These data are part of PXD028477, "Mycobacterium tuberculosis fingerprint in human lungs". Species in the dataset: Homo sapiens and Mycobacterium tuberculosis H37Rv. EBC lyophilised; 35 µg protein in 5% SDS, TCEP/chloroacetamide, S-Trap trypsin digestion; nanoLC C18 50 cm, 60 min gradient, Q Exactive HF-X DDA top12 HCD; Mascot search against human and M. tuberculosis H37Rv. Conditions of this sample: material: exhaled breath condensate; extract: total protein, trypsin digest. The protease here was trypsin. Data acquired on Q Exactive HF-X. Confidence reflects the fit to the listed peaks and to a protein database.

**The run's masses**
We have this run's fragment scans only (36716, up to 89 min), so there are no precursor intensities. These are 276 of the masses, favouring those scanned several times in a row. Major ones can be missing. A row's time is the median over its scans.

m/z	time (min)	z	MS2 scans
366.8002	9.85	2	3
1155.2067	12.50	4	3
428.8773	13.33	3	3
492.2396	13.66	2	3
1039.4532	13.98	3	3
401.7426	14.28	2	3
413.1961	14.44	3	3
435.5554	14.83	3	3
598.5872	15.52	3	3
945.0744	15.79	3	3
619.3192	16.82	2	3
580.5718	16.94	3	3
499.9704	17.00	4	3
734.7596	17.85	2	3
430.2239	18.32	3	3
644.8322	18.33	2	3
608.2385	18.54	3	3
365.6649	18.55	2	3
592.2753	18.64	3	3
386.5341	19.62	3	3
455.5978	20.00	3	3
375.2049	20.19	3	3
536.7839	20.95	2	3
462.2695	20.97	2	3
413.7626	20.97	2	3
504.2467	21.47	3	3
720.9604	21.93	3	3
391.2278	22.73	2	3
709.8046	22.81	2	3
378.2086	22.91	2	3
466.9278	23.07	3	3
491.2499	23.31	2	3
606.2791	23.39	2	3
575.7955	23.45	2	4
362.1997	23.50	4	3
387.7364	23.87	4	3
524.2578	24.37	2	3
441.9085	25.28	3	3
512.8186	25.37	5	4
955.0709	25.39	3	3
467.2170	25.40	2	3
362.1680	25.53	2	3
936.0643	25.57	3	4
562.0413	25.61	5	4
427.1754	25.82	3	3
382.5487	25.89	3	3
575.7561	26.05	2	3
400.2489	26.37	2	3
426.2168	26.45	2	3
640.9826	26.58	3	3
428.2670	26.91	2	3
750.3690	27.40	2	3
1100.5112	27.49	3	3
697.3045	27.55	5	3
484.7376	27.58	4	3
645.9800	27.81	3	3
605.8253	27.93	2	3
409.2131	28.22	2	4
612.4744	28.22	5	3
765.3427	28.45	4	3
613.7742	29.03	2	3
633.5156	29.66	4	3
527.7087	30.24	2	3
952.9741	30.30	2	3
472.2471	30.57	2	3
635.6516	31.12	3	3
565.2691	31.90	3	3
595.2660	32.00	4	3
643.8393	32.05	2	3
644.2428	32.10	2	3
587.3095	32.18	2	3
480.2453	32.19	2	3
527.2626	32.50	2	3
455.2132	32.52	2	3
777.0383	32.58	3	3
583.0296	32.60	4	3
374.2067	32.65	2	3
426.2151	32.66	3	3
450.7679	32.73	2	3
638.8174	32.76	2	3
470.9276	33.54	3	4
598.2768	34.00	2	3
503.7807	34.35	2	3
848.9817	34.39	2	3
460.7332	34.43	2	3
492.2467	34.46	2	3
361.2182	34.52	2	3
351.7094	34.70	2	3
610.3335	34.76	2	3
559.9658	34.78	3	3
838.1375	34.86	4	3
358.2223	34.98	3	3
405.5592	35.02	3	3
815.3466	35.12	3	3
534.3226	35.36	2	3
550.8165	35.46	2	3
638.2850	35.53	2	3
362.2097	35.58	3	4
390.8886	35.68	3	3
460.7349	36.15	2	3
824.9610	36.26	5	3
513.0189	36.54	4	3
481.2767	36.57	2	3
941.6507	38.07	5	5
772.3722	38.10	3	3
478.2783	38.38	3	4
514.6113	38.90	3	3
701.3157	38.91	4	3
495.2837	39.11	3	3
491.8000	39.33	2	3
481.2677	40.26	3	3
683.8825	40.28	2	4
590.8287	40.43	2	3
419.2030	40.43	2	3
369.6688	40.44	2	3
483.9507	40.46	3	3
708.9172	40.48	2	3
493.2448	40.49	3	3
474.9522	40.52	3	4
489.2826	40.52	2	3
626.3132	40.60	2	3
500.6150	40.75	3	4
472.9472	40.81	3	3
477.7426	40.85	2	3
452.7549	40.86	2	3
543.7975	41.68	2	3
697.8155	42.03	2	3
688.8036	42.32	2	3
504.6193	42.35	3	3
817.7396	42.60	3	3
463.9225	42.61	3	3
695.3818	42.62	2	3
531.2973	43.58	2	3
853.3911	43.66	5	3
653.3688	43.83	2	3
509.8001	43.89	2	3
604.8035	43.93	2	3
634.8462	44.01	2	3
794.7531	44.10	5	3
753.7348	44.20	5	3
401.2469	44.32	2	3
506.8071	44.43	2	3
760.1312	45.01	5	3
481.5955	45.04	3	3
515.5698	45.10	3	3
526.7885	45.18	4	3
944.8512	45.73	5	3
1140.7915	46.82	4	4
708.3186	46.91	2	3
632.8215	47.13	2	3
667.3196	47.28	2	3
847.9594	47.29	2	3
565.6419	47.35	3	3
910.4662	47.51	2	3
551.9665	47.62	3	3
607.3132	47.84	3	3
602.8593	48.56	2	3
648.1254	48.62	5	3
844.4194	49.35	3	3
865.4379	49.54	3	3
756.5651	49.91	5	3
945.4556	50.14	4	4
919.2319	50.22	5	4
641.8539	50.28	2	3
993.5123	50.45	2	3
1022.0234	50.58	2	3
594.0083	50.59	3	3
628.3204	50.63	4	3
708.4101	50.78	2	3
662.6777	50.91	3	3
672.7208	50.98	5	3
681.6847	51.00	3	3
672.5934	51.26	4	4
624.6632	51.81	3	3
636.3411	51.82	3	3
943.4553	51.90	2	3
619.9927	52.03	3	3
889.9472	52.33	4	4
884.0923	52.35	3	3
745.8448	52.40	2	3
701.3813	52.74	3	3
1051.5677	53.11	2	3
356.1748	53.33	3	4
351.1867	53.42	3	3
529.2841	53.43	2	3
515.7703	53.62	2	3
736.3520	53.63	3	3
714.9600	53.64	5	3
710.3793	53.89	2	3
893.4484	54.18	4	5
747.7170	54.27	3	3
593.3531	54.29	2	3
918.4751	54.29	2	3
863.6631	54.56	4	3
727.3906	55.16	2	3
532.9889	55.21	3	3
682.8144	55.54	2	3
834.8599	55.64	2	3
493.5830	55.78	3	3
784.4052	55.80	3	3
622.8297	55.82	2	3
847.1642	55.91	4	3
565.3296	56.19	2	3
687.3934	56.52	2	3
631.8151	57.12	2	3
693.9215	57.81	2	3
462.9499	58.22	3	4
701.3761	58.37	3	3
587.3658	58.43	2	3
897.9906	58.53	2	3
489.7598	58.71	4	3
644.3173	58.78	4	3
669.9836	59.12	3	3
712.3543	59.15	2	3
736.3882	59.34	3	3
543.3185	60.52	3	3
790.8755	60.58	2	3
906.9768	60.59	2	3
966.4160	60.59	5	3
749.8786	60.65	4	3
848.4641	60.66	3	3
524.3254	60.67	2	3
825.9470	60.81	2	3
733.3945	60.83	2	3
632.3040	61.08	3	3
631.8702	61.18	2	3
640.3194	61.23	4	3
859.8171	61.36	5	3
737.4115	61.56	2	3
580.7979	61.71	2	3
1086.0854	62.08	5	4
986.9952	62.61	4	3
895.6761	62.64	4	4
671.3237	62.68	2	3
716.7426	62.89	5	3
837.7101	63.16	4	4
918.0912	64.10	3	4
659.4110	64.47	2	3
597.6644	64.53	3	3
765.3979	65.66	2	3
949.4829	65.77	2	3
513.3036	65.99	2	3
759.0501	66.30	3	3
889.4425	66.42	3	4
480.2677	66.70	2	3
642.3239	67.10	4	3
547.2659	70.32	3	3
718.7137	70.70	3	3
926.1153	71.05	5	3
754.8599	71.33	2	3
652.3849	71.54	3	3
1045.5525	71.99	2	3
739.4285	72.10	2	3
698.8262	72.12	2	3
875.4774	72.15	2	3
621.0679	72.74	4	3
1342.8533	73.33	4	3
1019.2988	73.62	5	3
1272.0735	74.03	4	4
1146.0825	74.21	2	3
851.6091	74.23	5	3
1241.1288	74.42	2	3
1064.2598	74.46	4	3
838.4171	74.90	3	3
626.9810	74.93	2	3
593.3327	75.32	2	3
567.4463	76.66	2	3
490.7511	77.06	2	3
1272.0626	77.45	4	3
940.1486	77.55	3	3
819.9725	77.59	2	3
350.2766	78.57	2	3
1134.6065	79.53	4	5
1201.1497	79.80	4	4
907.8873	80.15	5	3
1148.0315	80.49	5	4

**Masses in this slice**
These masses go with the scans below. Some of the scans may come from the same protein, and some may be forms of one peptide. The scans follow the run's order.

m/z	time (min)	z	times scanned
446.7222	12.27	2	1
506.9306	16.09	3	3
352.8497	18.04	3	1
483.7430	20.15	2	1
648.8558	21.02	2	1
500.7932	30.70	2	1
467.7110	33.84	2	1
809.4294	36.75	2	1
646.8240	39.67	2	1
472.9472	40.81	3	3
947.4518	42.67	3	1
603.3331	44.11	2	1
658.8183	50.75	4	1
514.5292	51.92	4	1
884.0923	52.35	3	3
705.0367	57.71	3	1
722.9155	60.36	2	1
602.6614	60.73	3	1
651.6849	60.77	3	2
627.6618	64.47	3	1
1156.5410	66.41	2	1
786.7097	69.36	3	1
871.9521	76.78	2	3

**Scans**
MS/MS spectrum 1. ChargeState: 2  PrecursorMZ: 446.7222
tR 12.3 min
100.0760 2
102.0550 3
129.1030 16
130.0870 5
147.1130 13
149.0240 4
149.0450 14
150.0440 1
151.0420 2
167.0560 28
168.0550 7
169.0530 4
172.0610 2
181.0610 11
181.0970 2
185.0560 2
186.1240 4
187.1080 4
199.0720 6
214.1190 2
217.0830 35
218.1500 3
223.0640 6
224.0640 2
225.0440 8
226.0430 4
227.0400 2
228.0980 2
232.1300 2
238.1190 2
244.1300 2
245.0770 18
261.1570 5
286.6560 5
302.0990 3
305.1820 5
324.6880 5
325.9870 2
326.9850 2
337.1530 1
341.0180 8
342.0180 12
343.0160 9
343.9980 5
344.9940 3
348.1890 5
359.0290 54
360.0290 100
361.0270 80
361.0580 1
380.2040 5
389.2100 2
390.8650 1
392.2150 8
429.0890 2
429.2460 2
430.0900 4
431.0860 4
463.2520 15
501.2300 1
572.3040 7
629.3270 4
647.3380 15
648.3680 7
Annotated peaks: E immonium (102.0550), y_1-H2O (129.1030), y_1-NH3 (130.0870), y_1 (147.1130), a_2 (217.0830), y_2 (218.1500), y_5 2+ (232.1300), b_2 (245.0770), b_3 (302.0990), y_3 (305.1820), y_7 2+ (324.6880), y_8-H2O 2+ (380.2040), y_8 2+ (389.2100), y_4 (392.2150), y_5 (463.2520), b_5 (501.2300), y_7 (648.3680)
Top hit: DEGKASSAK
Assignment confidence: 0.99
Runners-up: none
Protein: Albumin (ALB, P02768)

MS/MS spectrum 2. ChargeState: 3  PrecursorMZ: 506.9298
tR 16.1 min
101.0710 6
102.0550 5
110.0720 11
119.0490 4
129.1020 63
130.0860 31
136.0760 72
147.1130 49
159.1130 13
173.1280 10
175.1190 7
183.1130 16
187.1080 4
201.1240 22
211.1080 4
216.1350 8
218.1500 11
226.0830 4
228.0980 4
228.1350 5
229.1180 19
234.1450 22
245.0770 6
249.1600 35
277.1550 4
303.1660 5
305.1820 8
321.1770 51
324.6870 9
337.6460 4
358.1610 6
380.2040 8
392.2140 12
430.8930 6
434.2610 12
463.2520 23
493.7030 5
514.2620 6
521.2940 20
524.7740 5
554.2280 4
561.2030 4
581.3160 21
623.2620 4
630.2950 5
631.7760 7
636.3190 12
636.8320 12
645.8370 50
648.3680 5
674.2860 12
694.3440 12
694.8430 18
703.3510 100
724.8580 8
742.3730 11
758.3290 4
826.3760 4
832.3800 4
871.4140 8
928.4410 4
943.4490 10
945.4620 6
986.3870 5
Compared with scan 1, this peptide measures about 626.34 Da heavier. Shared peaks include that scan's y_1, y_2, y_3, y_4, y_5, y_7 and y_7 2+. Moved by the same mass: that scan's b_2 to 871.4140 (b_7 here), b_3 to 928.4410 (b_8 here).
Annotated peaks: E immonium (102.0550), y_1-H2O (129.1020), y_1-NH3 (130.0860), y_1 (147.1130), a_2 (201.1240), b_2-H2O (211.1080), y_2 (218.1500), b_2 (229.1180), int. DE (245.0770), y_3 (305.1820), y_7 2+ (324.6870), b_3 (358.1610), y_8-H2O 2+ (380.2040), y_4 (392.2140), y_12 3+ (430.8930), y_5 (463.2520), int. DELR (514.2620), y_10 2+ (524.7740), y_11 2+ (581.3160), y_12-H2O 2+ (636.8320), y_12 2+ (645.8370), y_7 (648.3680), y_13-H2O 2+ (694.3440), y_13-NH3 2+ (694.8430), y_13 2+ (703.3510), b_6 (742.3730), b_7 (871.4140), b_8 (928.4410)
Top hit: LDELRDEGKASSAK
Assignment confidence: 0.99
Runners-up: none
Protein: Albumin (ALB, P02768)

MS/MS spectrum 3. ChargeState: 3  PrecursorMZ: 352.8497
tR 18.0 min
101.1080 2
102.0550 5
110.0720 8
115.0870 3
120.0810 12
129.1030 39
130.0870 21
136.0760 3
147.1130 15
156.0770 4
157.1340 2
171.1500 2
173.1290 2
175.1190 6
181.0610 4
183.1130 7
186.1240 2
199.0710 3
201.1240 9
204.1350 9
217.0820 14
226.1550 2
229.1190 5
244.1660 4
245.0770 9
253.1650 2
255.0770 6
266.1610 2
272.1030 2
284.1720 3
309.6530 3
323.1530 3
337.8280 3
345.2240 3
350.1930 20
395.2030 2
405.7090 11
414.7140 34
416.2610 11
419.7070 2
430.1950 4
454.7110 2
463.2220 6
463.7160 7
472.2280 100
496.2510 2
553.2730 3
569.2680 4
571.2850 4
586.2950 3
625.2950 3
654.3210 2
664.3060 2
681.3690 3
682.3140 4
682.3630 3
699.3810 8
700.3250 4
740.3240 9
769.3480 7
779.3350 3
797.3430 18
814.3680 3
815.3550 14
Relative to scan 2, the neutral mass is about 462.24 Da lighter. Shared peaks include that scan's b_2 and y_1. Shifted by that mass, divided by the ion's charge: scan 2's y_11 2+ to 350.1930 (y_6 2+ here), y_12 2+ to 414.7140 (y_7 2+ here), y_13 2+ to 472.2280 (y_8 2+ here).
Annotated peaks: K immonium (101.1080), E immonium (102.0550), y_1-H2O (129.1030), y_1-NH3 (130.0870), y_1 (147.1130), y_2-H2O (186.1240), a_2 (201.1240), y_2 (204.1350), int. DE-CO (217.0820), b_2 (229.1190), int. DE (245.0770), y_6 2+ (350.1930), y_7-H2O 2+ (405.7090), y_7 2+ (414.7140), y_4 (430.1950), y_8-H2O 2+ (463.2220), y_8-NH3 2+ (463.7160), y_8 2+ (472.2280), int. ELRD[Dehydrated] (496.2510), y_5-NH3 (569.2680), y_5 (586.2950), y_6-H2O (681.3690), y_6 (699.3810)
Top hit: LDELRD[Dehydrated]EGK
Assignment confidence: 0.65
Runners-up: LDELRDE[Dehydrated]GK (0.25)
The doubt is over which residue is modified.
Protein: Albumin (ALB, P02768)

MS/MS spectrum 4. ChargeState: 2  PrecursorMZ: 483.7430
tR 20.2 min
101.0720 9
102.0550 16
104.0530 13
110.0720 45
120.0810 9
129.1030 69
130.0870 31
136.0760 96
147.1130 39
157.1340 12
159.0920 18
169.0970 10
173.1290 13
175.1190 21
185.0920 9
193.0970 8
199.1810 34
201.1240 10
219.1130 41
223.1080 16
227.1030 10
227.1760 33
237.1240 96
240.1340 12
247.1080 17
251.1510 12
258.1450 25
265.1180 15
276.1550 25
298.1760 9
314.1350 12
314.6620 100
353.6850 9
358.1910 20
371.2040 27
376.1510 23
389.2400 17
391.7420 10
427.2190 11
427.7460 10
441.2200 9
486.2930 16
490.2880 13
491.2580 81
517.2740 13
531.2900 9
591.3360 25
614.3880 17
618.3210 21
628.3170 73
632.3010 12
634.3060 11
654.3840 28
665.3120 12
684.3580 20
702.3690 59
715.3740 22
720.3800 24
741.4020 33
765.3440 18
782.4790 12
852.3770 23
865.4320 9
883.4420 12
Annotated peaks: E immonium (102.0550), y_1-H2O (129.1030), y_1-NH3 (130.0870), Y immonium (136.0760), y_1 (147.1130), a_2 (237.1240), b_2-H2O (247.1080), y_2-H2O (258.1450), b_2 (265.1180), y_2 (276.1550), int. E[Dehydrated]TT (314.1350), b_3 (376.1510), y_3 (389.2400), int. E[Dehydrated]TTL (427.2190), y_4 (490.2880), y_5 (591.3360), y_6-H2O (684.3580), y_6 (702.3690), y_7 (865.4320)
Top hit: TYE[Dehydrated]TTLEK
Assignment confidence: 0.85
Runners-up: none
Protein: Albumin (ALB, P02768)

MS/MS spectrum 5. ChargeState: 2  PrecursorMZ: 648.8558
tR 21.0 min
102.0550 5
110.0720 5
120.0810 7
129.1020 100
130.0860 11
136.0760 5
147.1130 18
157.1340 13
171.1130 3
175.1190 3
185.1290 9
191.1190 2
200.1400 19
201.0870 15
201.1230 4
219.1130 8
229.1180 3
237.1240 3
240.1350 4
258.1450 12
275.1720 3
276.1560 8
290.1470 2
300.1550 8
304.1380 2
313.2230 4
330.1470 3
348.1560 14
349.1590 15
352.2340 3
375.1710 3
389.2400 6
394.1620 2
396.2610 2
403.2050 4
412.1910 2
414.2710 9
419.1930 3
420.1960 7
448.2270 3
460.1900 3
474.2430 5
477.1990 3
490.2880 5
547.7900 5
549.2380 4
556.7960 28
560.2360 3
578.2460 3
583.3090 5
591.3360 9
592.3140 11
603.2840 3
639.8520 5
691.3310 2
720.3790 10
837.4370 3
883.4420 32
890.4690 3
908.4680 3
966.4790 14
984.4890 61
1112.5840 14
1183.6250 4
Compared with scan 4, the neutral mass is about 330.23 Da heavier. The peaks in common include that scan's y_1, y_2, y_3, y_4 and y_5.
Annotated peaks: E immonium (102.0550), y_1-H2O (129.1020), y_1-NH3 (130.0860), Y immonium (136.0760), y_1 (147.1130), a_2 (157.1340), b_2 (185.1290), int. AK (200.1400), y_2-H2O (258.1450), y_2 (276.1560), b_3 (313.2230), y_3 (389.2400), int. TYE (394.1620), b_4-H2O (396.2610), b_4 (414.2710), y_4 (490.2880), y_9-H2O 2+ (547.7900), y_9 2+ (556.7960), y_10-H2O 2+ (583.3090), y_5 (591.3360), y_10 2+ (592.3140), precursor-H2O 2+ (639.8520), y_6 (720.3790), y_7 (883.4420), b_8-H2O (890.4690), b_8 (908.4680), y_8-H2O (966.4790), y_8 (984.4890), y_9 (1112.5840), y_10 (1183.6250)
Top hit: LAKTYETTLEK
Assignment confidence: 0.99
Runners-up: none
Protein: Albumin (ALB, P02768)

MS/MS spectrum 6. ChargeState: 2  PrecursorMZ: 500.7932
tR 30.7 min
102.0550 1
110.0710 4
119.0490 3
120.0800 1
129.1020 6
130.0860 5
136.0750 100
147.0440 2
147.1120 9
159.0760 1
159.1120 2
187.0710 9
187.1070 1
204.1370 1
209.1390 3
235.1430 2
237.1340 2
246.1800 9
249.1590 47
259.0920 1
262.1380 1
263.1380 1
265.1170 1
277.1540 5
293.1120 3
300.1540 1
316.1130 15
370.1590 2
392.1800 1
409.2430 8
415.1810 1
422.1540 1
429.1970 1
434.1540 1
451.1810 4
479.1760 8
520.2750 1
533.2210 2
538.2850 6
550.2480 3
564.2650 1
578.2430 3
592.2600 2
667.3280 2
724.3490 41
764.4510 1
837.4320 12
Annotated peaks: H immonium (110.0710), y_1-H2O (129.1020), y_1-NH3 (130.0860), Y immonium (136.0750), y_1 (147.1120), a_2 (209.1390), b_2 (237.1340), y_2 (262.1380), int. YLD (392.1800), y_4-H2O (520.2750), y_4 (538.2850), y_6 (764.4510)
Top hit: HVLIYLDK
Assignment confidence: 0.45
Runners-up: none
Protein: Alpha-2-macroglobulin (A2M, P01023), if the peptide is right

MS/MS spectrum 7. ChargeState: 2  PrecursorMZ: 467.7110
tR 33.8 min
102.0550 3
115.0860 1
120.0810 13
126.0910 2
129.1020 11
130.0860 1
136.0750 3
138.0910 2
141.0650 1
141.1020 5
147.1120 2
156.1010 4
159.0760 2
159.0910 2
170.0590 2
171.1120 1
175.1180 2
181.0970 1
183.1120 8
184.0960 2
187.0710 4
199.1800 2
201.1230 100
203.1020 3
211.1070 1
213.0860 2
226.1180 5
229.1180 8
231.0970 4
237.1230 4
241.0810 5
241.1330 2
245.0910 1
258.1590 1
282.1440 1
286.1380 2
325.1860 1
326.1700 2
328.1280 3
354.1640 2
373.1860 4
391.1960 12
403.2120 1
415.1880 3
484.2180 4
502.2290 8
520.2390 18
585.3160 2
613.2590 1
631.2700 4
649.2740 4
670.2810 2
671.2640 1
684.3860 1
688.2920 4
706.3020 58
Annotated peaks: E immonium (102.0550), F immonium (120.0810), y_1-H2O (129.1020), y_1-NH3 (130.0860), y_1 (147.1120), int. GE-CO (159.0760), int. LG (171.1120), int. GE (187.0710), a_2 (201.1230), b_2-H2O (211.1070), b_2 (229.1180), int. N[Ammonia-loss]F (245.0910), b_3 (286.1380), y_3-H2O (373.1860), y_3 (391.1960), y_4-H2O (502.2290), y_4 (520.2390), y_5-H2O (631.2700), y_5 (649.2740), y_6-H2O (688.2920), y_6 (706.3020)
Top hit: DLGEEN[Ammonia-loss]FK
Assignment confidence: 0.75
Runners-up: none
Protein: Albumin (ALB, P02768), if the peptide is right

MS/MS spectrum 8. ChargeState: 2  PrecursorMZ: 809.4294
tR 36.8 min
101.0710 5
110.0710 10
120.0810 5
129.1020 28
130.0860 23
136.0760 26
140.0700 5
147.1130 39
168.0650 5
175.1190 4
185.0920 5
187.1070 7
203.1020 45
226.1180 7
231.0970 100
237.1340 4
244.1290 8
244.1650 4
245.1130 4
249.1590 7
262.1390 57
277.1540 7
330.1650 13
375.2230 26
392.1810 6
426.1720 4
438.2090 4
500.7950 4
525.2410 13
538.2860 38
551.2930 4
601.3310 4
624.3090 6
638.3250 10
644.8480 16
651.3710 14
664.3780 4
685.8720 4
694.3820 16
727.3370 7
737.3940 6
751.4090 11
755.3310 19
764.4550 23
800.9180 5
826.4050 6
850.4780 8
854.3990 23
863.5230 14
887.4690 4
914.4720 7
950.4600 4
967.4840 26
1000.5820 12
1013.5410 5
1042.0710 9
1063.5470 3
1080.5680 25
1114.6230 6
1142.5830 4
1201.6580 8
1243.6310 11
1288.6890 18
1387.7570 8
Annotated peaks: H immonium (110.0710), y_1-H2O (129.1020), y_1-NH3 (130.0860), Y immonium (136.0760), y_1 (147.1130), int. VS (187.1070), a_2 (203.1020), b_2 (231.0970), int. HV (237.1340), y_2-H2O (244.1290), y_2-NH3 (245.1130), int. IY-CO (249.1590), y_2 (262.1390), int. IY (277.1540), b_3 (330.1650), y_3 (375.2230), int. YLD (392.1810), int. SSNH (426.1720), int. SNHV (438.2090), y_8 2+ (500.7950), y_4 (538.2860), y_10 2+ (601.3310), y_11 2+ (644.8480), y_5 (651.3710), y_12-NH3 2+ (685.8720), y_12 2+ (694.3820), a_7 (727.3370), b_7 (755.3310), y_6 (764.4550), precursor-NH3 2+ (800.9180), a_8 (826.4050), b_8 (854.3990), y_7 (863.5230), b_9-NH3 (950.4600), b_9 (967.4840), y_8 (1000.5820), b_10-NH3 (1063.5470), b_10 (1080.5680), y_9 (1114.6230), y_10 (1201.6580), b_11 (1243.6310), y_11 (1288.6890), y_12 (1387.7570)
Top hit: TEVSSNHVLIYLDK
Assignment confidence: 0.99
Runners-up: none
Protein: Alpha-2-macroglobulin (A2M, P01023)

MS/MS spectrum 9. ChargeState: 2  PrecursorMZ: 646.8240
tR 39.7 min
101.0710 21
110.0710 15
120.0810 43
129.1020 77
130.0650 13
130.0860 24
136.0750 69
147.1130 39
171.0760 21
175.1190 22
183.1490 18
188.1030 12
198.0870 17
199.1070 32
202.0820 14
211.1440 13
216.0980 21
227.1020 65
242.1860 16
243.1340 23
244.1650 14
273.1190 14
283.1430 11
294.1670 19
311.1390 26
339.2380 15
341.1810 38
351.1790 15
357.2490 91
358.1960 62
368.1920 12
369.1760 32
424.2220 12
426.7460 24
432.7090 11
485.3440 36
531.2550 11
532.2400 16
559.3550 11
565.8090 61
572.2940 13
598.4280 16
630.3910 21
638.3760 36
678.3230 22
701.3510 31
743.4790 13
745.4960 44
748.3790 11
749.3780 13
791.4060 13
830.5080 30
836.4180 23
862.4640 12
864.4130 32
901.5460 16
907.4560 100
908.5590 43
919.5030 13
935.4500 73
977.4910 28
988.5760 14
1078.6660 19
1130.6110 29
Annotated peaks: H immonium (110.0710), F immonium (120.0810), Y immonium (136.0750), y_2-H2O (243.1340), b_2 (294.1670), b_5 2+ (351.1790), y_3 (358.1960), b_6 2+ (432.7090), b_5 (701.3510), a_6 (836.4180), b_6 (864.4130), a_7 (907.4560), b_7 (935.4500)
Top hit: RHPYFYAPEL
Assignment confidence: 0.45
Runners-up: none
Protein: Albumin (ALB, P02768), if the peptide is right

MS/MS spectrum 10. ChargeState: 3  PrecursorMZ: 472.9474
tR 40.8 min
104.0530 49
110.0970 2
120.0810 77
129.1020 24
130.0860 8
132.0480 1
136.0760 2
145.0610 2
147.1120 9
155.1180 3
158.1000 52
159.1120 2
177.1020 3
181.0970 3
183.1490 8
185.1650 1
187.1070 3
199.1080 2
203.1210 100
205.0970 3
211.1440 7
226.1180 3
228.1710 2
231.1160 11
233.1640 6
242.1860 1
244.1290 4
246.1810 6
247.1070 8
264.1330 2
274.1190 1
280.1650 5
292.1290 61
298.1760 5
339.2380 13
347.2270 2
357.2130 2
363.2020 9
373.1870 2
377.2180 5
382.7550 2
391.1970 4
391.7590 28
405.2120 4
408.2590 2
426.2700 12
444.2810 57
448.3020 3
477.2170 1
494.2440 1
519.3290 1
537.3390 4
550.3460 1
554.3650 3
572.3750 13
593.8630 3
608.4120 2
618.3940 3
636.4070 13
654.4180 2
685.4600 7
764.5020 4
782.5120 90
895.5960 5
Annotated peaks: M immonium (104.0530), F immonium (120.0810), y_1-H2O (129.1020), y_1-NH3 (130.0860), int. SG (145.0610), y_1 (147.1120), int. VS-CO (159.1120), int. GF-CO (177.1020), int. PT-H2O (181.0970), int. IP-CO (183.1490), int. VS (187.1070), int. PT (199.1080), a_2 (203.1210), int. GF (205.0970), int. IP (211.1440), int. VSG-H2O (226.1180), y_2-H2O (228.1710), b_2 (231.1160), int. LK (242.1860), int. VSG (244.1290), y_2 (246.1810), int. SGF-H2O (274.1190), int. PTV-H2O (280.1650), int. SGF (292.1290), int. PTV (298.1760), int. PLK (339.2380), y_3 (347.2270), y_7-H2O 2+ (382.7550), int. VSGF (391.1970), y_7 2+ (391.7590), int. SGFI (405.2120), y_4-H2O (426.2700), y_4 (444.2810), y_8 2+ (448.3020), int. PLKPT (537.3390), y_10 2+ (550.3460), y_5-H2O (554.3650), y_5 (572.3750), y_11 2+ (593.8630), int. PLKPTV (636.4070), y_6 (685.4600), y_7-H2O (764.5020), y_7 (782.5120), y_8 (895.5960)
Top hit: MVSGFIPLKPTVK
Assignment confidence: 0.99
Runners-up: none
Protein: Alpha-2-macroglobulin (A2M, P01023) (or a close relative)

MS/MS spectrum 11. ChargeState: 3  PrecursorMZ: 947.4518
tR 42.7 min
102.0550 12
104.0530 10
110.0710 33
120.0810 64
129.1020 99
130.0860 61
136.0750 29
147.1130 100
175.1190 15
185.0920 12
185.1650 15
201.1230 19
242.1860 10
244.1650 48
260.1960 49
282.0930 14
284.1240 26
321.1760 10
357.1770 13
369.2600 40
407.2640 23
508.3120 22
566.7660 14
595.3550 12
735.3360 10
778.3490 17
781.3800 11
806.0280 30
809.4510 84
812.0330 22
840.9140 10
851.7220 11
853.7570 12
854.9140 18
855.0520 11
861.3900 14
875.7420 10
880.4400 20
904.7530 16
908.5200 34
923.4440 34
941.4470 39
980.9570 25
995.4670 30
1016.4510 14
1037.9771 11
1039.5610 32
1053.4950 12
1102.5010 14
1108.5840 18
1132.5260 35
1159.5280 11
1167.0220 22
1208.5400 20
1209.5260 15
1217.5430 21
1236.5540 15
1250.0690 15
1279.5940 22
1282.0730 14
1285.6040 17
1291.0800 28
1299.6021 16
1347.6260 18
Annotated peaks: E immonium (102.0550), M immonium (104.0530), H immonium (110.0710), F immonium (120.0810), y_1-H2O (129.1020), y_1-NH3 (130.0860), y_1 (147.1130), a_2 (185.1650), b_3 (369.2600), b_5 (595.3550), y_13-H2O 2+ (781.3800), b_7 (809.4510), b_8 (908.5200), precursor-H2O 3+ (941.4470), y_16 2+ (1016.4510), b_9 (1039.5610), y_20 2+ (1236.5540), b_22 2+ (1347.6260)
Top hit: LVRPEVDVMC[Cysteinyl]TAFHDNEETFLKK
Assignment confidence: 0.30
Runners-up: none
Protein: Albumin (ALB, P02768), if the peptide is right

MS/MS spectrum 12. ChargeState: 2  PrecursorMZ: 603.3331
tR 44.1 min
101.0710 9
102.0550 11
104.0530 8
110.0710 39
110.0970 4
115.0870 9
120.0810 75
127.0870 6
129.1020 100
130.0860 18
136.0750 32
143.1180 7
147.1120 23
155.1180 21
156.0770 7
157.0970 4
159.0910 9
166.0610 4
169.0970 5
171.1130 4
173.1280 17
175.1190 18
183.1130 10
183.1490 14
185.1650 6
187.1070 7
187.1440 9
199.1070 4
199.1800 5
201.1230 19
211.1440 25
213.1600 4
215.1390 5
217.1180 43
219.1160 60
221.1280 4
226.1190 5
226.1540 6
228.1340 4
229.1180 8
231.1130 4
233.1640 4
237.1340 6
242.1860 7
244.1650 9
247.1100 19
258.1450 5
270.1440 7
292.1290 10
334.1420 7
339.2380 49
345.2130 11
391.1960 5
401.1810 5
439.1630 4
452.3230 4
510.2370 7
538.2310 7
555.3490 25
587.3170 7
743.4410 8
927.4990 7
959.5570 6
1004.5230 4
Annotated peaks: y_1-H2O (102.0550), M immonium (104.0530), F immonium (120.0810), b_2-CH4SO (183.1130), y_2-H2O (199.1070), y_2 (217.1180), a_2 (219.1160), b_2 (247.1100), b_3-CH4SO (270.1440), int. SGF (292.1290), b_3 (334.1420), int. PLK (339.2380), y_3 (345.2130), int. VSGF (391.1960), int. IPLK (452.3230), a_5 (510.2370), b_5 (538.2310), y_5 (555.3490), b_6-CH4SO (587.3170), y_9 (959.5570)
Top hit: M[Oxidation]VSGFIPLKPT
Assignment confidence: 0.99
Runners-up: none
Protein: Alpha-2-macroglobulin (A2M, P01023) (or a close relative)

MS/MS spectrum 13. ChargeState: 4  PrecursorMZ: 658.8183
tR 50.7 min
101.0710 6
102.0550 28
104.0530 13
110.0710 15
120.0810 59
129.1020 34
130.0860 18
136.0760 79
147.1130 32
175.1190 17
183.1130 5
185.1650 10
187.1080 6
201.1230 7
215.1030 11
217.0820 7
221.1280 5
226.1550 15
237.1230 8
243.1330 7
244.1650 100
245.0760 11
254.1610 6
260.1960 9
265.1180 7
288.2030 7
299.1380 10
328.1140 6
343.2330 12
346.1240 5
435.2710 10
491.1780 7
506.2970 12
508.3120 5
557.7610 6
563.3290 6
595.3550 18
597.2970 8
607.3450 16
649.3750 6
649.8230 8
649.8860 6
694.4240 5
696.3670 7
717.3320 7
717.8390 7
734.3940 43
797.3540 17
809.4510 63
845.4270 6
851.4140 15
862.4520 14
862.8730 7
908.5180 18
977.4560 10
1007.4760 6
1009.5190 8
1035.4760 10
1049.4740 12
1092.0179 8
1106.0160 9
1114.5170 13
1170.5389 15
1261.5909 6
Annotated peaks: E immonium (102.0550), M immonium (104.0530), H immonium (110.0710), F immonium (120.0810), y_1-H2O (129.1020), y_1-NH3 (130.0860), y_1 (147.1130), a_2 (185.1650), y_2 (260.1960), y_4 (508.3120), y_9 2+ (557.7610), b_5 (595.3550), b_6 (694.4240), y_12 2+ (717.3320), y_12 2+ isotope (717.8390), y_13 2+ (797.3540), b_7 (809.4510), y_14 2+ (862.8730), b_8 (908.5180), y_8 (977.4560), y_9 (1114.5170), y_10 (1261.5909)
Top hit: LVRPEVDVMC[Carbamidomethyl]TAFHD[Dehydrated]NEETFLK
Assignment confidence: 0.40
Runners-up: LVRPEVDVMC[Carbamidomethyl]TAFHDNEE[Dehydrated]TFLK (0.25); LVRPEVDVMC[Carbamidomethyl]TAFHDNE[Dehydrated]ETFLK (0.20)
The doubt is over which residue is modified.
Protein: Albumin (ALB, P02768)

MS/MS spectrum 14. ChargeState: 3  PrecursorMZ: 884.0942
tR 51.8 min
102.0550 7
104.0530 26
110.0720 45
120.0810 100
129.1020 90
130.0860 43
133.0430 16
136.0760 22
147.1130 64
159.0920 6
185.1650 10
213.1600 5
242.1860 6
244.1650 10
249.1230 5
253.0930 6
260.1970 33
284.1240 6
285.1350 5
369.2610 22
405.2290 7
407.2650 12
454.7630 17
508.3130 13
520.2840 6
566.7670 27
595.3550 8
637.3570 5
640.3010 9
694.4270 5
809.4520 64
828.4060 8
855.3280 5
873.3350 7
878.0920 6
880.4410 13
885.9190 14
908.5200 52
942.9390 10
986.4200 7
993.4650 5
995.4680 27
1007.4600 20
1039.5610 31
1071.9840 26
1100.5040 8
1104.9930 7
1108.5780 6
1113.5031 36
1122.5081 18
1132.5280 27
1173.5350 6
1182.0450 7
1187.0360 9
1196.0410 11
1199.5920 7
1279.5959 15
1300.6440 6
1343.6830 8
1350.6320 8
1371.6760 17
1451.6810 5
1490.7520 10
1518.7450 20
Annotated peaks: E immonium (102.0550), M immonium (104.0530), H immonium (110.0720), F immonium (120.0810), y_1-H2O (129.1020), y_1-NH3 (130.0860), C(cam) immonium (133.0430), y_1 (147.1130), a_2 (185.1650), b_2 (213.1600), y_2-H2O (242.1860), int. TF (249.1230), int. HD (253.0930), y_2 (260.1970), int. FH (285.1350), b_3 (369.2610), b_7 2+ (405.2290), y_3 (407.2650), b_8 2+ (454.7630), y_4 (508.3130), b_9 2+ (520.2840), y_9 2+ (566.7670), b_5 (595.3550), y_5 (637.3570), y_10 2+ (640.3010), b_6 (694.4270), b_7 (809.4520), b_14 2+ (828.4060), precursor-H2O 3+ (878.0920), y_7 (880.4410), b_15 2+ (885.9190), b_8 (908.5200), b_16 2+ (942.9390), y_8 (995.4680), b_17 2+ (1007.4600), b_9 (1039.5610), b_18 2+ (1071.9840), b_19-H2O 2+ (1113.5031), b_19 2+ (1122.5081), y_9 (1132.5280), b_20-H2O 2+ (1187.0360), b_20 2+ (1196.0410), b_10 (1199.5920), y_10 (1279.5959), b_11 (1300.6440), a_12 (1343.6830), y_11 (1350.6320), b_12 (1371.6760), y_12 (1451.6810), a_13 (1490.7520), b_13 (1518.7450)
Top hit: LVRPEVDVMC[Carbamidomethyl]TAFHDNEETFLK
Assignment confidence: 0.99
Runners-up: none
Protein: Albumin (ALB, P02768)

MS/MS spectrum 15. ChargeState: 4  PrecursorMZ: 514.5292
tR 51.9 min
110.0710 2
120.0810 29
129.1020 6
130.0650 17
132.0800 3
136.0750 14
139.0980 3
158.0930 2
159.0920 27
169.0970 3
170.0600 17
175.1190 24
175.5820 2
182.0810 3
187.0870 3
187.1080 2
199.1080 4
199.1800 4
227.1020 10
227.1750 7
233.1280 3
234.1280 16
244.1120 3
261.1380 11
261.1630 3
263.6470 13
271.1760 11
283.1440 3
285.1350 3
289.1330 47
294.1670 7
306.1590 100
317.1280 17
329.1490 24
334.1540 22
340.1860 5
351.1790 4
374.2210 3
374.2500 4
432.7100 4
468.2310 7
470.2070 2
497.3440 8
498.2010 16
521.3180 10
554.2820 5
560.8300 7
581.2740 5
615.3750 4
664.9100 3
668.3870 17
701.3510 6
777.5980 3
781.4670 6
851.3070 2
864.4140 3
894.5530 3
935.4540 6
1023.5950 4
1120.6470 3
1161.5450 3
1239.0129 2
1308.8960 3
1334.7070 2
Annotated peaks: H immonium (110.0710), F immonium (120.0810), Y immonium (136.0750), y_1-NH3 (158.0930), y_1 (175.1190), b_3-H2O 2+ (187.1080), y_4 2+ (261.1630), b_2 (294.1670), int. PEL (340.1860), b_5 2+ (351.1790), y_9 3+ (374.2210), y_3 (374.2500), b_6 2+ (432.7100), b_7 2+ (468.2310), y_4 (521.3180), b_4 (554.2820), y_9 2+ (560.8300), b_9 2+ (581.2740), y_5 (668.3870), b_5 (701.3510), y_6 (781.4670), b_6 (864.4140), y_7 (894.5530), b_7 (935.4540), y_8 (1023.5950), y_9 (1120.6470), b_9 (1161.5450)
Top hit: RHPYFYAPELLFFAKR
Assignment confidence: 0.99
Runners-up: none
Protein: Albumin (ALB, P02768)

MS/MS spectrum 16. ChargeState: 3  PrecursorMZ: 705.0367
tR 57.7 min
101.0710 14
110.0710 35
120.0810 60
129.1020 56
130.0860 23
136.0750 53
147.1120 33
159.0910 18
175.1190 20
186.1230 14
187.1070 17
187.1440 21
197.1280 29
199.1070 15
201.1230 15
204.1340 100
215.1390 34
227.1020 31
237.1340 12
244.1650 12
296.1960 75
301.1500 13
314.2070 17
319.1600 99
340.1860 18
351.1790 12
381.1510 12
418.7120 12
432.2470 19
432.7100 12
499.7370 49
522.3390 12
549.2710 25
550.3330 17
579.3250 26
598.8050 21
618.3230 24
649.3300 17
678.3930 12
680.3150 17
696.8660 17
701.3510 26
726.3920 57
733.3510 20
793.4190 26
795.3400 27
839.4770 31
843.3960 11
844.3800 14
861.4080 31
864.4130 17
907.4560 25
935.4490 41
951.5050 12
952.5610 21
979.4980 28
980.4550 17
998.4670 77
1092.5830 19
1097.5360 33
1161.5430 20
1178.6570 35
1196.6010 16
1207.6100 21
Against scan 15, the neutral mass is about 58.00 Da heavier. Recurring here: scan 15's b_5, b_5 2+, b_6, b_6 2+, b_7, b_9 and y_1. Moved by the same mass: that scan's y_4 to 579.3250, y_5 to 726.3920, y_6 to 839.4770, y_7 to 952.5610, y_9 to 1178.6570.
Annotated peaks: H immonium (110.0710), F immonium (120.0810), Y immonium (136.0750), y_1 (175.1190), b_3-H2O 2+ (187.1070), int. PEL (340.1860), b_5 2+ (351.1790), b_6 2+ (432.7100), y_4 (579.3250), b_5 (701.3510), y_5 (726.3920), y_6 (839.4770), b_6 (864.4130), a_7 (907.4560), b_7 (935.4490), y_7 (952.5610), b_9 (1161.5430), y_9 (1178.6570)
Top hit: RHPYFYAPELLFFAK[Carboxymethyl]R
Assignment confidence: 0.70
Runners-up: none
Protein: Albumin (ALB, P02768), if the peptide is right

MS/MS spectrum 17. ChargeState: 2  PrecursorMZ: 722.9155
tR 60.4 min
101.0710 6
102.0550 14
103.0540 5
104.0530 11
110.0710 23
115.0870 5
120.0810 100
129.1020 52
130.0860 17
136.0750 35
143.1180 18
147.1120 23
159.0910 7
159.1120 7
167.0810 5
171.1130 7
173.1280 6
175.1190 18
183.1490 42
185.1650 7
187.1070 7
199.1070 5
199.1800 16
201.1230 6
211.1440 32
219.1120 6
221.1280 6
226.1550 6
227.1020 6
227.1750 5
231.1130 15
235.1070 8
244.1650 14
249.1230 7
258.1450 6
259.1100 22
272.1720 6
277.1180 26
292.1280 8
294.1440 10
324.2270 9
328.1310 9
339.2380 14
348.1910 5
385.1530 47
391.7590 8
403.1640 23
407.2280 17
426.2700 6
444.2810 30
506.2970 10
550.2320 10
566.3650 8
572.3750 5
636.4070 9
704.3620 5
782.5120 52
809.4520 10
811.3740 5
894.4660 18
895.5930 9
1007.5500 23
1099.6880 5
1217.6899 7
Compared with scan 10, this peptide measures about 28.00 Da heavier. The peaks in common include scan 10's y_1, y_4, y_5, y_7, y_7 2+ and y_8. Moved by the same mass: that scan's b_2 to 259.1100.
Annotated peaks: M immonium (104.0530), F immonium (120.0810), y_1-H2O (129.1020), y_1-NH3 (130.0860), y_1 (147.1120), int. VS-CO (159.1120), int. PT-CO (171.1130), int. TV-CO (173.1280), int. IP-CO (183.1490), int. VS (187.1070), int. PT (199.1070), int. TV (201.1230), int. IP (211.1440), int. KP (226.1550), a_2 (231.1130), b_2 (259.1100), int. SGF (292.1280), int. IPL (324.2270), b_3-H2O (328.1310), int. PLK (339.2380), b_4-H2O (385.1530), y_7 2+ (391.7590), b_4 (403.1640), y_4-H2O (426.2700), y_4 (444.2810), b_5 (550.2320), y_5 (572.3750), int. PLKPTV (636.4070), y_7 (782.5120), y_8 (895.5930), y_10 (1099.6880)
Top hit: [Formyl]-MVSGFIPLKPTVK
Assignment confidence: 0.80
Runners-up: MVS[Formyl]GFIPLKPTVK (0.05)
The doubt is over which residue is modified.
Protein: Alpha-2-macroglobulin (A2M, P01023) (or a close relative)

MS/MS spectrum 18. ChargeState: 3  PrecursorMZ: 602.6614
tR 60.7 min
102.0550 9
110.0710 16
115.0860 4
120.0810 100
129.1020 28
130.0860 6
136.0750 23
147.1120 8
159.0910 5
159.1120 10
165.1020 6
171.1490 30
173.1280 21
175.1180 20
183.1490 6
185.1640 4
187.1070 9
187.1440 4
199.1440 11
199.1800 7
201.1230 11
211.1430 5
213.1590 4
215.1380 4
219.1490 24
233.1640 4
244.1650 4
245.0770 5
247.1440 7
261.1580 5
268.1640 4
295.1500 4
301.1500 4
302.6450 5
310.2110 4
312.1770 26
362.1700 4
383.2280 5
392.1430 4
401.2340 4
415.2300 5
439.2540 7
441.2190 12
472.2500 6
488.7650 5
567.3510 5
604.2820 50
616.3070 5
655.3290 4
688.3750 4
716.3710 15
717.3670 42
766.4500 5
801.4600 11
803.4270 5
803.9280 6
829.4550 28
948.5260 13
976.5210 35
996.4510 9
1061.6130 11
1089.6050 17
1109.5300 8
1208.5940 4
Annotated peaks: E immonium (102.0550), H immonium (110.0710), F immonium (120.0810), Y immonium (136.0750), a_2 (173.1280), y_1 (175.1180), b_2 (201.1230), int. FL-CO (233.1640), int. FL (261.1580), y_2-NH3 (295.1500), y_4 2+ (302.6450), y_2 (312.1770), b_7 2+ (415.2300), y_3 (441.2190), b_4 (472.2500), b_8 2+ (488.7650), y_4 (604.2820), a_6 (688.3750), b_6 (716.3710), y_5 (717.3670), a_7 (801.4600), y_12 2+ (803.4270), y_12 2+ isotope (803.9280), b_7 (829.4550), a_8 (948.5260), b_8 (976.5210), a_9 (1061.6130), b_9 (1089.6050)
Top hit: TVDRPFLFLIYEHR
Assignment confidence: 0.99
Runners-up: none
Protein: Heparin cofactor 2 (SERPIND1, P05546)

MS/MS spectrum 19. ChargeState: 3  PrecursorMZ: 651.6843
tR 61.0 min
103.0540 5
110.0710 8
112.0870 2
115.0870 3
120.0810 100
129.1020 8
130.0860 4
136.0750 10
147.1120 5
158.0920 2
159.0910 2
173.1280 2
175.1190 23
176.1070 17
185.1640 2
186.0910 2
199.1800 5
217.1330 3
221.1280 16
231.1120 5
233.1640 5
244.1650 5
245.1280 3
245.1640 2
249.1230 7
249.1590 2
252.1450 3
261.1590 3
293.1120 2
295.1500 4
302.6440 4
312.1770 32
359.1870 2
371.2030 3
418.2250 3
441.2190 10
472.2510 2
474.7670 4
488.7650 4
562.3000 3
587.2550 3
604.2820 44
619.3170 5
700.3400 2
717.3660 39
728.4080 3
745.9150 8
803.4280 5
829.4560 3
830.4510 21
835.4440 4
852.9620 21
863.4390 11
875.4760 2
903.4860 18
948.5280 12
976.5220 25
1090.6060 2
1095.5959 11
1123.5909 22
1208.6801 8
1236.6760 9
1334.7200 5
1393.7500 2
Compared with scan 18, this peptide measures about 147.07 Da heavier. Recurring here: scan 18's y_1, y_2, y_3, y_4, y_4 2+, y_5 and y_12 2+. Moved by the same mass, divided by the ion's charge: scan 18's b_4 to 619.3170 (b_5 here), b_6 to 863.4390 (b_7 here), b_7 to 976.5220 (b_8 here), b_7 2+ to 488.7650 (b_8 2+ here), b_8 to 1123.5909 (b_9 here).
Annotated peaks: H immonium (110.0710), R-NH3 immonium (112.0870), F immonium (120.0810), Y immonium (136.0750), y_1-NH3 (158.0920), y_1 (175.1190), int. PF-CO (217.1330), a_2 (221.1280), b_2-H2O (231.1120), int. FL-CO (233.1640), int. PF (245.1280), b_2 (249.1230), int. FL (261.1590), int. YE (293.1120), y_2-NH3 (295.1500), y_4 2+ (302.6440), y_2 (312.1770), y_5 2+ (359.1870), int. VDR (371.2030), y_3 (441.2190), int. TVDR (472.2510), b_8 2+ (488.7650), b_9 2+ (562.3000), y_4-NH3 (587.2550), y_4 (604.2820), b_5 (619.3170), y_5-NH3 (700.3400), y_5 (717.3660), y_11 2+ (745.9150), y_12 2+ (803.4280), y_6 (830.4510), a_7 (835.4440), y_13 2+ (852.9620), b_7 (863.4390), y_14 2+ (903.4860), a_8 (948.5280), b_8 (976.5220), y_8 (1090.6060), a_9 (1095.5959), b_9 (1123.5909), a_10 (1208.6801), b_10 (1236.6760), y_10 (1334.7200)
Top hit: FTVDRPFLFLIYEHR
Assignment confidence: 0.99
Runners-up: none
Protein: Heparin cofactor 2 (SERPIND1, P05546)

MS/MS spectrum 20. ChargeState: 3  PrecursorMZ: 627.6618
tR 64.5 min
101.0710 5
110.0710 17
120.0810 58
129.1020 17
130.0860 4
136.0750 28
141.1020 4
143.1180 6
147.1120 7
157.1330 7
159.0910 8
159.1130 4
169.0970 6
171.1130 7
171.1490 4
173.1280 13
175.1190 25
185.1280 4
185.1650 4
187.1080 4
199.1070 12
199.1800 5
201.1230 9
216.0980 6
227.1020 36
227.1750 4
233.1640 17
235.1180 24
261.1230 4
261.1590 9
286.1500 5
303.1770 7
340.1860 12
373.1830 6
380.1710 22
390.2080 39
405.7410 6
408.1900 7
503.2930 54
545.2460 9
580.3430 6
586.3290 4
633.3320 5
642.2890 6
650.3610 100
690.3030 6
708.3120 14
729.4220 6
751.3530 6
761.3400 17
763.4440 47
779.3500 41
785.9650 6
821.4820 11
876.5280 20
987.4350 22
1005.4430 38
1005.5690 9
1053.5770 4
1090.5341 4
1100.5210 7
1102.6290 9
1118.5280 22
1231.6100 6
Annotated peaks: -
Top hit: none found

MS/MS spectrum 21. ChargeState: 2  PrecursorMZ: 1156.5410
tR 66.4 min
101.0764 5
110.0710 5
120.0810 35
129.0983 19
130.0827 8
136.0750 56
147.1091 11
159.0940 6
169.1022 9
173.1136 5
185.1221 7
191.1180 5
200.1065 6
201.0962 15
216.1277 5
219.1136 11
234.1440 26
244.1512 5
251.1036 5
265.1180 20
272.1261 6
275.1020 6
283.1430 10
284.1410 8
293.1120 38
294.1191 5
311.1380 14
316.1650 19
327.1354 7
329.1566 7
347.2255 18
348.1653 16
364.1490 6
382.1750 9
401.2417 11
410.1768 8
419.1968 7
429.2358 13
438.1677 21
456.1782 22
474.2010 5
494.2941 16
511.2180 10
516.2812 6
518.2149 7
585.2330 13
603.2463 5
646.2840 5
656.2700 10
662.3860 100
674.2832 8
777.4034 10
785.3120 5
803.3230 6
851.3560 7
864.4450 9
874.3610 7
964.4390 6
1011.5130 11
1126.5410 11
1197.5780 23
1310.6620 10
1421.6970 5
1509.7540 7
Annotated peaks: F immonium (120.0810), Y immonium (136.0750), int. FA-CO (191.1180), int. FA (219.1136), y_2 (234.1440), a_2 (265.1180), int. AEA (272.1261), b_2-H2O (275.1020), int. YF-CO (283.1430), b_2 (293.1120), int. YF (311.1380), int. PAF (316.1650), int. YY (327.1354), y_3 (347.2255), int. YFA (382.1750), b_3-H2O (438.1677), b_3 (456.1782), int. YYF (474.2010), y_4 (494.2941), int. YFAE (511.2180), int. PAFIS (516.2812), b_4-H2O (585.2330), b_4 (603.2463), a_5 (646.2840), b_5-H2O (656.2700), y_6 (662.3860), b_5 (674.2832), b_6-H2O (785.3120), b_6 (803.3230), y_8 (864.4450), b_7 (874.3610), y_9 (1011.5130), y_10 (1126.5410), y_11 (1197.5780), y_12 (1310.6620), y_13-NH3 (1421.6970), y_14 (1509.7540)
Top hit: EYYFAEAQIADFSDPAFISK
Assignment confidence: 0.99
Runners-up: none
Protein: Heparin cofactor 2 (SERPIND1, P05546)

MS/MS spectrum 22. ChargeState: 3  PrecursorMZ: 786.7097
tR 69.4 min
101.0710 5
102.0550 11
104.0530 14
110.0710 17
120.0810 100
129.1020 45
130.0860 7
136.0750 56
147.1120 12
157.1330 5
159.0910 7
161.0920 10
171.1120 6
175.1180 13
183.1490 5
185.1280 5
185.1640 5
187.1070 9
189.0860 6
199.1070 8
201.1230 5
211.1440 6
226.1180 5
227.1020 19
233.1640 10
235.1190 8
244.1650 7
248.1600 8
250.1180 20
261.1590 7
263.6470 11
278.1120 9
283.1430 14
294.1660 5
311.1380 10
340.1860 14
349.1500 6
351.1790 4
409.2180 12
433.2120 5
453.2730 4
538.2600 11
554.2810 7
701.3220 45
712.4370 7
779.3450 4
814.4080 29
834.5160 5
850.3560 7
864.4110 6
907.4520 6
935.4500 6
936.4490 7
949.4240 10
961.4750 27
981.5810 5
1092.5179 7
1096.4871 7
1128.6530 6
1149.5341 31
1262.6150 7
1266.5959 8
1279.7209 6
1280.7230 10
Annotated peaks: E immonium (102.0550), M immonium (104.0530), F immonium (120.0810), Y immonium (136.0750), int. LG (171.1120), y_1 (175.1180), int. FL-CO (233.1640), a_2 (250.1180), int. FL (261.1590), b_2 (278.1120), b_3 (349.1500), y_3 (409.2180), y_4 (538.2600), y_5 (701.3220), y_6 (814.4080), b_7 (850.3560), b_8 (949.4240), y_7 (961.4750), y_8 (1092.5179), b_9 (1096.4871), y_9 (1149.5341), y_10 (1262.6150), b_11 (1266.5959)
Top hit: NYAEAK[Carboxymethyl]DVFLGMFLYEYAR
Assignment confidence: 0.70
Runners-up: none
Protein: Albumin (ALB, P02768), if the peptide is right

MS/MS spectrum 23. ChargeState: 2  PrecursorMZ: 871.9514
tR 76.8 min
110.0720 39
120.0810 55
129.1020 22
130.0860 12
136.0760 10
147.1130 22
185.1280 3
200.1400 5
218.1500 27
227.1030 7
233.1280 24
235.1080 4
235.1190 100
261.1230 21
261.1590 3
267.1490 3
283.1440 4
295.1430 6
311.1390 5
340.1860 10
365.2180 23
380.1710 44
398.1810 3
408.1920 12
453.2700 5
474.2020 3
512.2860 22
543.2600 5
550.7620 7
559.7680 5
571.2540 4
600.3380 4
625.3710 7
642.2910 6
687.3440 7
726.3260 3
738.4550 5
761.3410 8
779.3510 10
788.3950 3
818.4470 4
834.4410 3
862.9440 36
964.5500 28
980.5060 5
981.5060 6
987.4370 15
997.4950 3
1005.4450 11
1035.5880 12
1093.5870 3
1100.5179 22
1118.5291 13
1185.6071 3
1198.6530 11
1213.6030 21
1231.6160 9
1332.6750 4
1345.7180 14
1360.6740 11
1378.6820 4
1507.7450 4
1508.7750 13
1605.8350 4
Annotated peaks: H immonium (110.0720), F immonium (120.0810), y_1-H2O (129.1020), y_1-NH3 (130.0860), Y immonium (136.0760), y_1 (147.1130), y_2-H2O (200.1400), y_2 (218.1500), int. PE (227.1030), int. PY-CO (233.1280), int. YA (235.1080), b_2 (235.1190), int. PY (261.1230), int. LF (261.1590), int. FF-CO (267.1490), int. YF-CO (283.1440), int. FF (295.1430), int. YF (311.1390), int. PEL (340.1860), y_3 (365.2180), b_3-H2O (380.1710), b_3 (398.1810), int. PYF (408.1920), int. PELL (453.2700), int. YFY (474.2020), y_4 (512.2860), b_9-H2O 2+ (550.7620), b_9 2+ (559.7680), int. PYFY (571.2540), int. PELLF (600.3380), y_5 (625.3710), int. PYFYA (642.2910), y_6 (738.4550), b_6-H2O (761.3410), b_6 (779.3510), precursor-H2O 2+ (862.9440), y_8 (964.5500), b_8-H2O (987.4370), b_8 (1005.4450), y_9 (1035.5880), b_9-H2O (1100.5179), b_9 (1118.5291), y_10 (1198.6530), b_10-H2O (1213.6030), b_10 (1231.6160), y_11 (1345.7180), b_11-H2O (1360.6740), b_11 (1378.6820), b_12-H2O (1507.7450), y_12 (1508.7750), y_13 (1605.8350)
Top hit: HPYFYAPELLFFAK
Assignment confidence: 0.99
Runners-up: none
Protein: Albumin (ALB, P02768)

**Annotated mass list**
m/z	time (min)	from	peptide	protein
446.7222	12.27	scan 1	DEGKASSAK	ALB
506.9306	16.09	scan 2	LDELRDEGKASSAK	ALB
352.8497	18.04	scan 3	LDELRD[Dehydrated]EGK (site uncertain)	ALB
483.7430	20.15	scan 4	TYE[Dehydrated]TTLEK	ALB
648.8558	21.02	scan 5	LAKTYETTLEK	ALB
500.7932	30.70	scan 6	HVLIYLDK (only a guess)	A2M, if the peptide is right
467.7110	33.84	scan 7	DLGEEN[Ammonia-loss]FK (uncertain)	ALB, if the peptide is right
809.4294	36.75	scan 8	TEVSSNHVLIYLDK	A2M
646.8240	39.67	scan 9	RHPYFYAPEL (only a guess)	ALB, if the peptide is right
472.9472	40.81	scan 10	MVSGFIPLKPTVK	A2M (or a close relative)
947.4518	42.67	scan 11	LVRPEVDVMC[Cysteinyl]TAFHDNEETFLKK (only a guess)	ALB, if the peptide is right
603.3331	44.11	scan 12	M[Oxidation]VSGFIPLKPT	A2M (or a close relative)
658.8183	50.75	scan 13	LVRPEVDVMC[Carbamidomethyl]TAFHD[Dehydrated]NEETFLK (site uncertain)	ALB
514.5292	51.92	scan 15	RHPYFYAPELLFFAKR	ALB
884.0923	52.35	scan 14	LVRPEVDVMC[Carbamidomethyl]TAFHDNEETFLK	ALB
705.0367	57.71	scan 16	RHPYFYAPELLFFAK[Carboxymethyl]R (uncertain)	ALB, if the peptide is right
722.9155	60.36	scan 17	[Formyl]-MVSGFIPLKPTVK (site uncertain)	A2M (or a close relative)
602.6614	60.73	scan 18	TVDRPFLFLIYEHR	SERPIND1
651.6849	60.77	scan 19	FTVDRPFLFLIYEHR	SERPIND1
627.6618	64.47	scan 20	unknown	-
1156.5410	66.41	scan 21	EYYFAEAQIADFSDPAFISK	SERPIND1
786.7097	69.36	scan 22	NYAEAK[Carboxymethyl]DVFLGMFLYEYAR (uncertain)	ALB, if the peptide is right
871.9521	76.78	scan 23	HPYFYAPELLFFAK	ALB

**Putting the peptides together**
- Scans 1, 2, 3, 4, 5, 13, 14, 15 and 23: 8 peptides of Albumin (ALB, P02768). These scans cover residues 139-160, 169-184, 206-219 and 373-383 of its 609 residues. Scans 7, 9, 11, 16 and 22 may belong here too.
- Scans 8, 10, 12 and 17: 3 peptides of Alpha-2-macroglobulin (A2M, P01023). These scans cover residues 1385-1397 and 1408-1421 of its 1474 residues. 2 of the peptides could also come from a close relative. Scan 6 may belong here too.
- Scans 18, 19 and 21: 3 peptides of Heparin cofactor 2 (SERPIND1, P05546). These scans cover residues 242-261 and 469-483 of its 499 residues.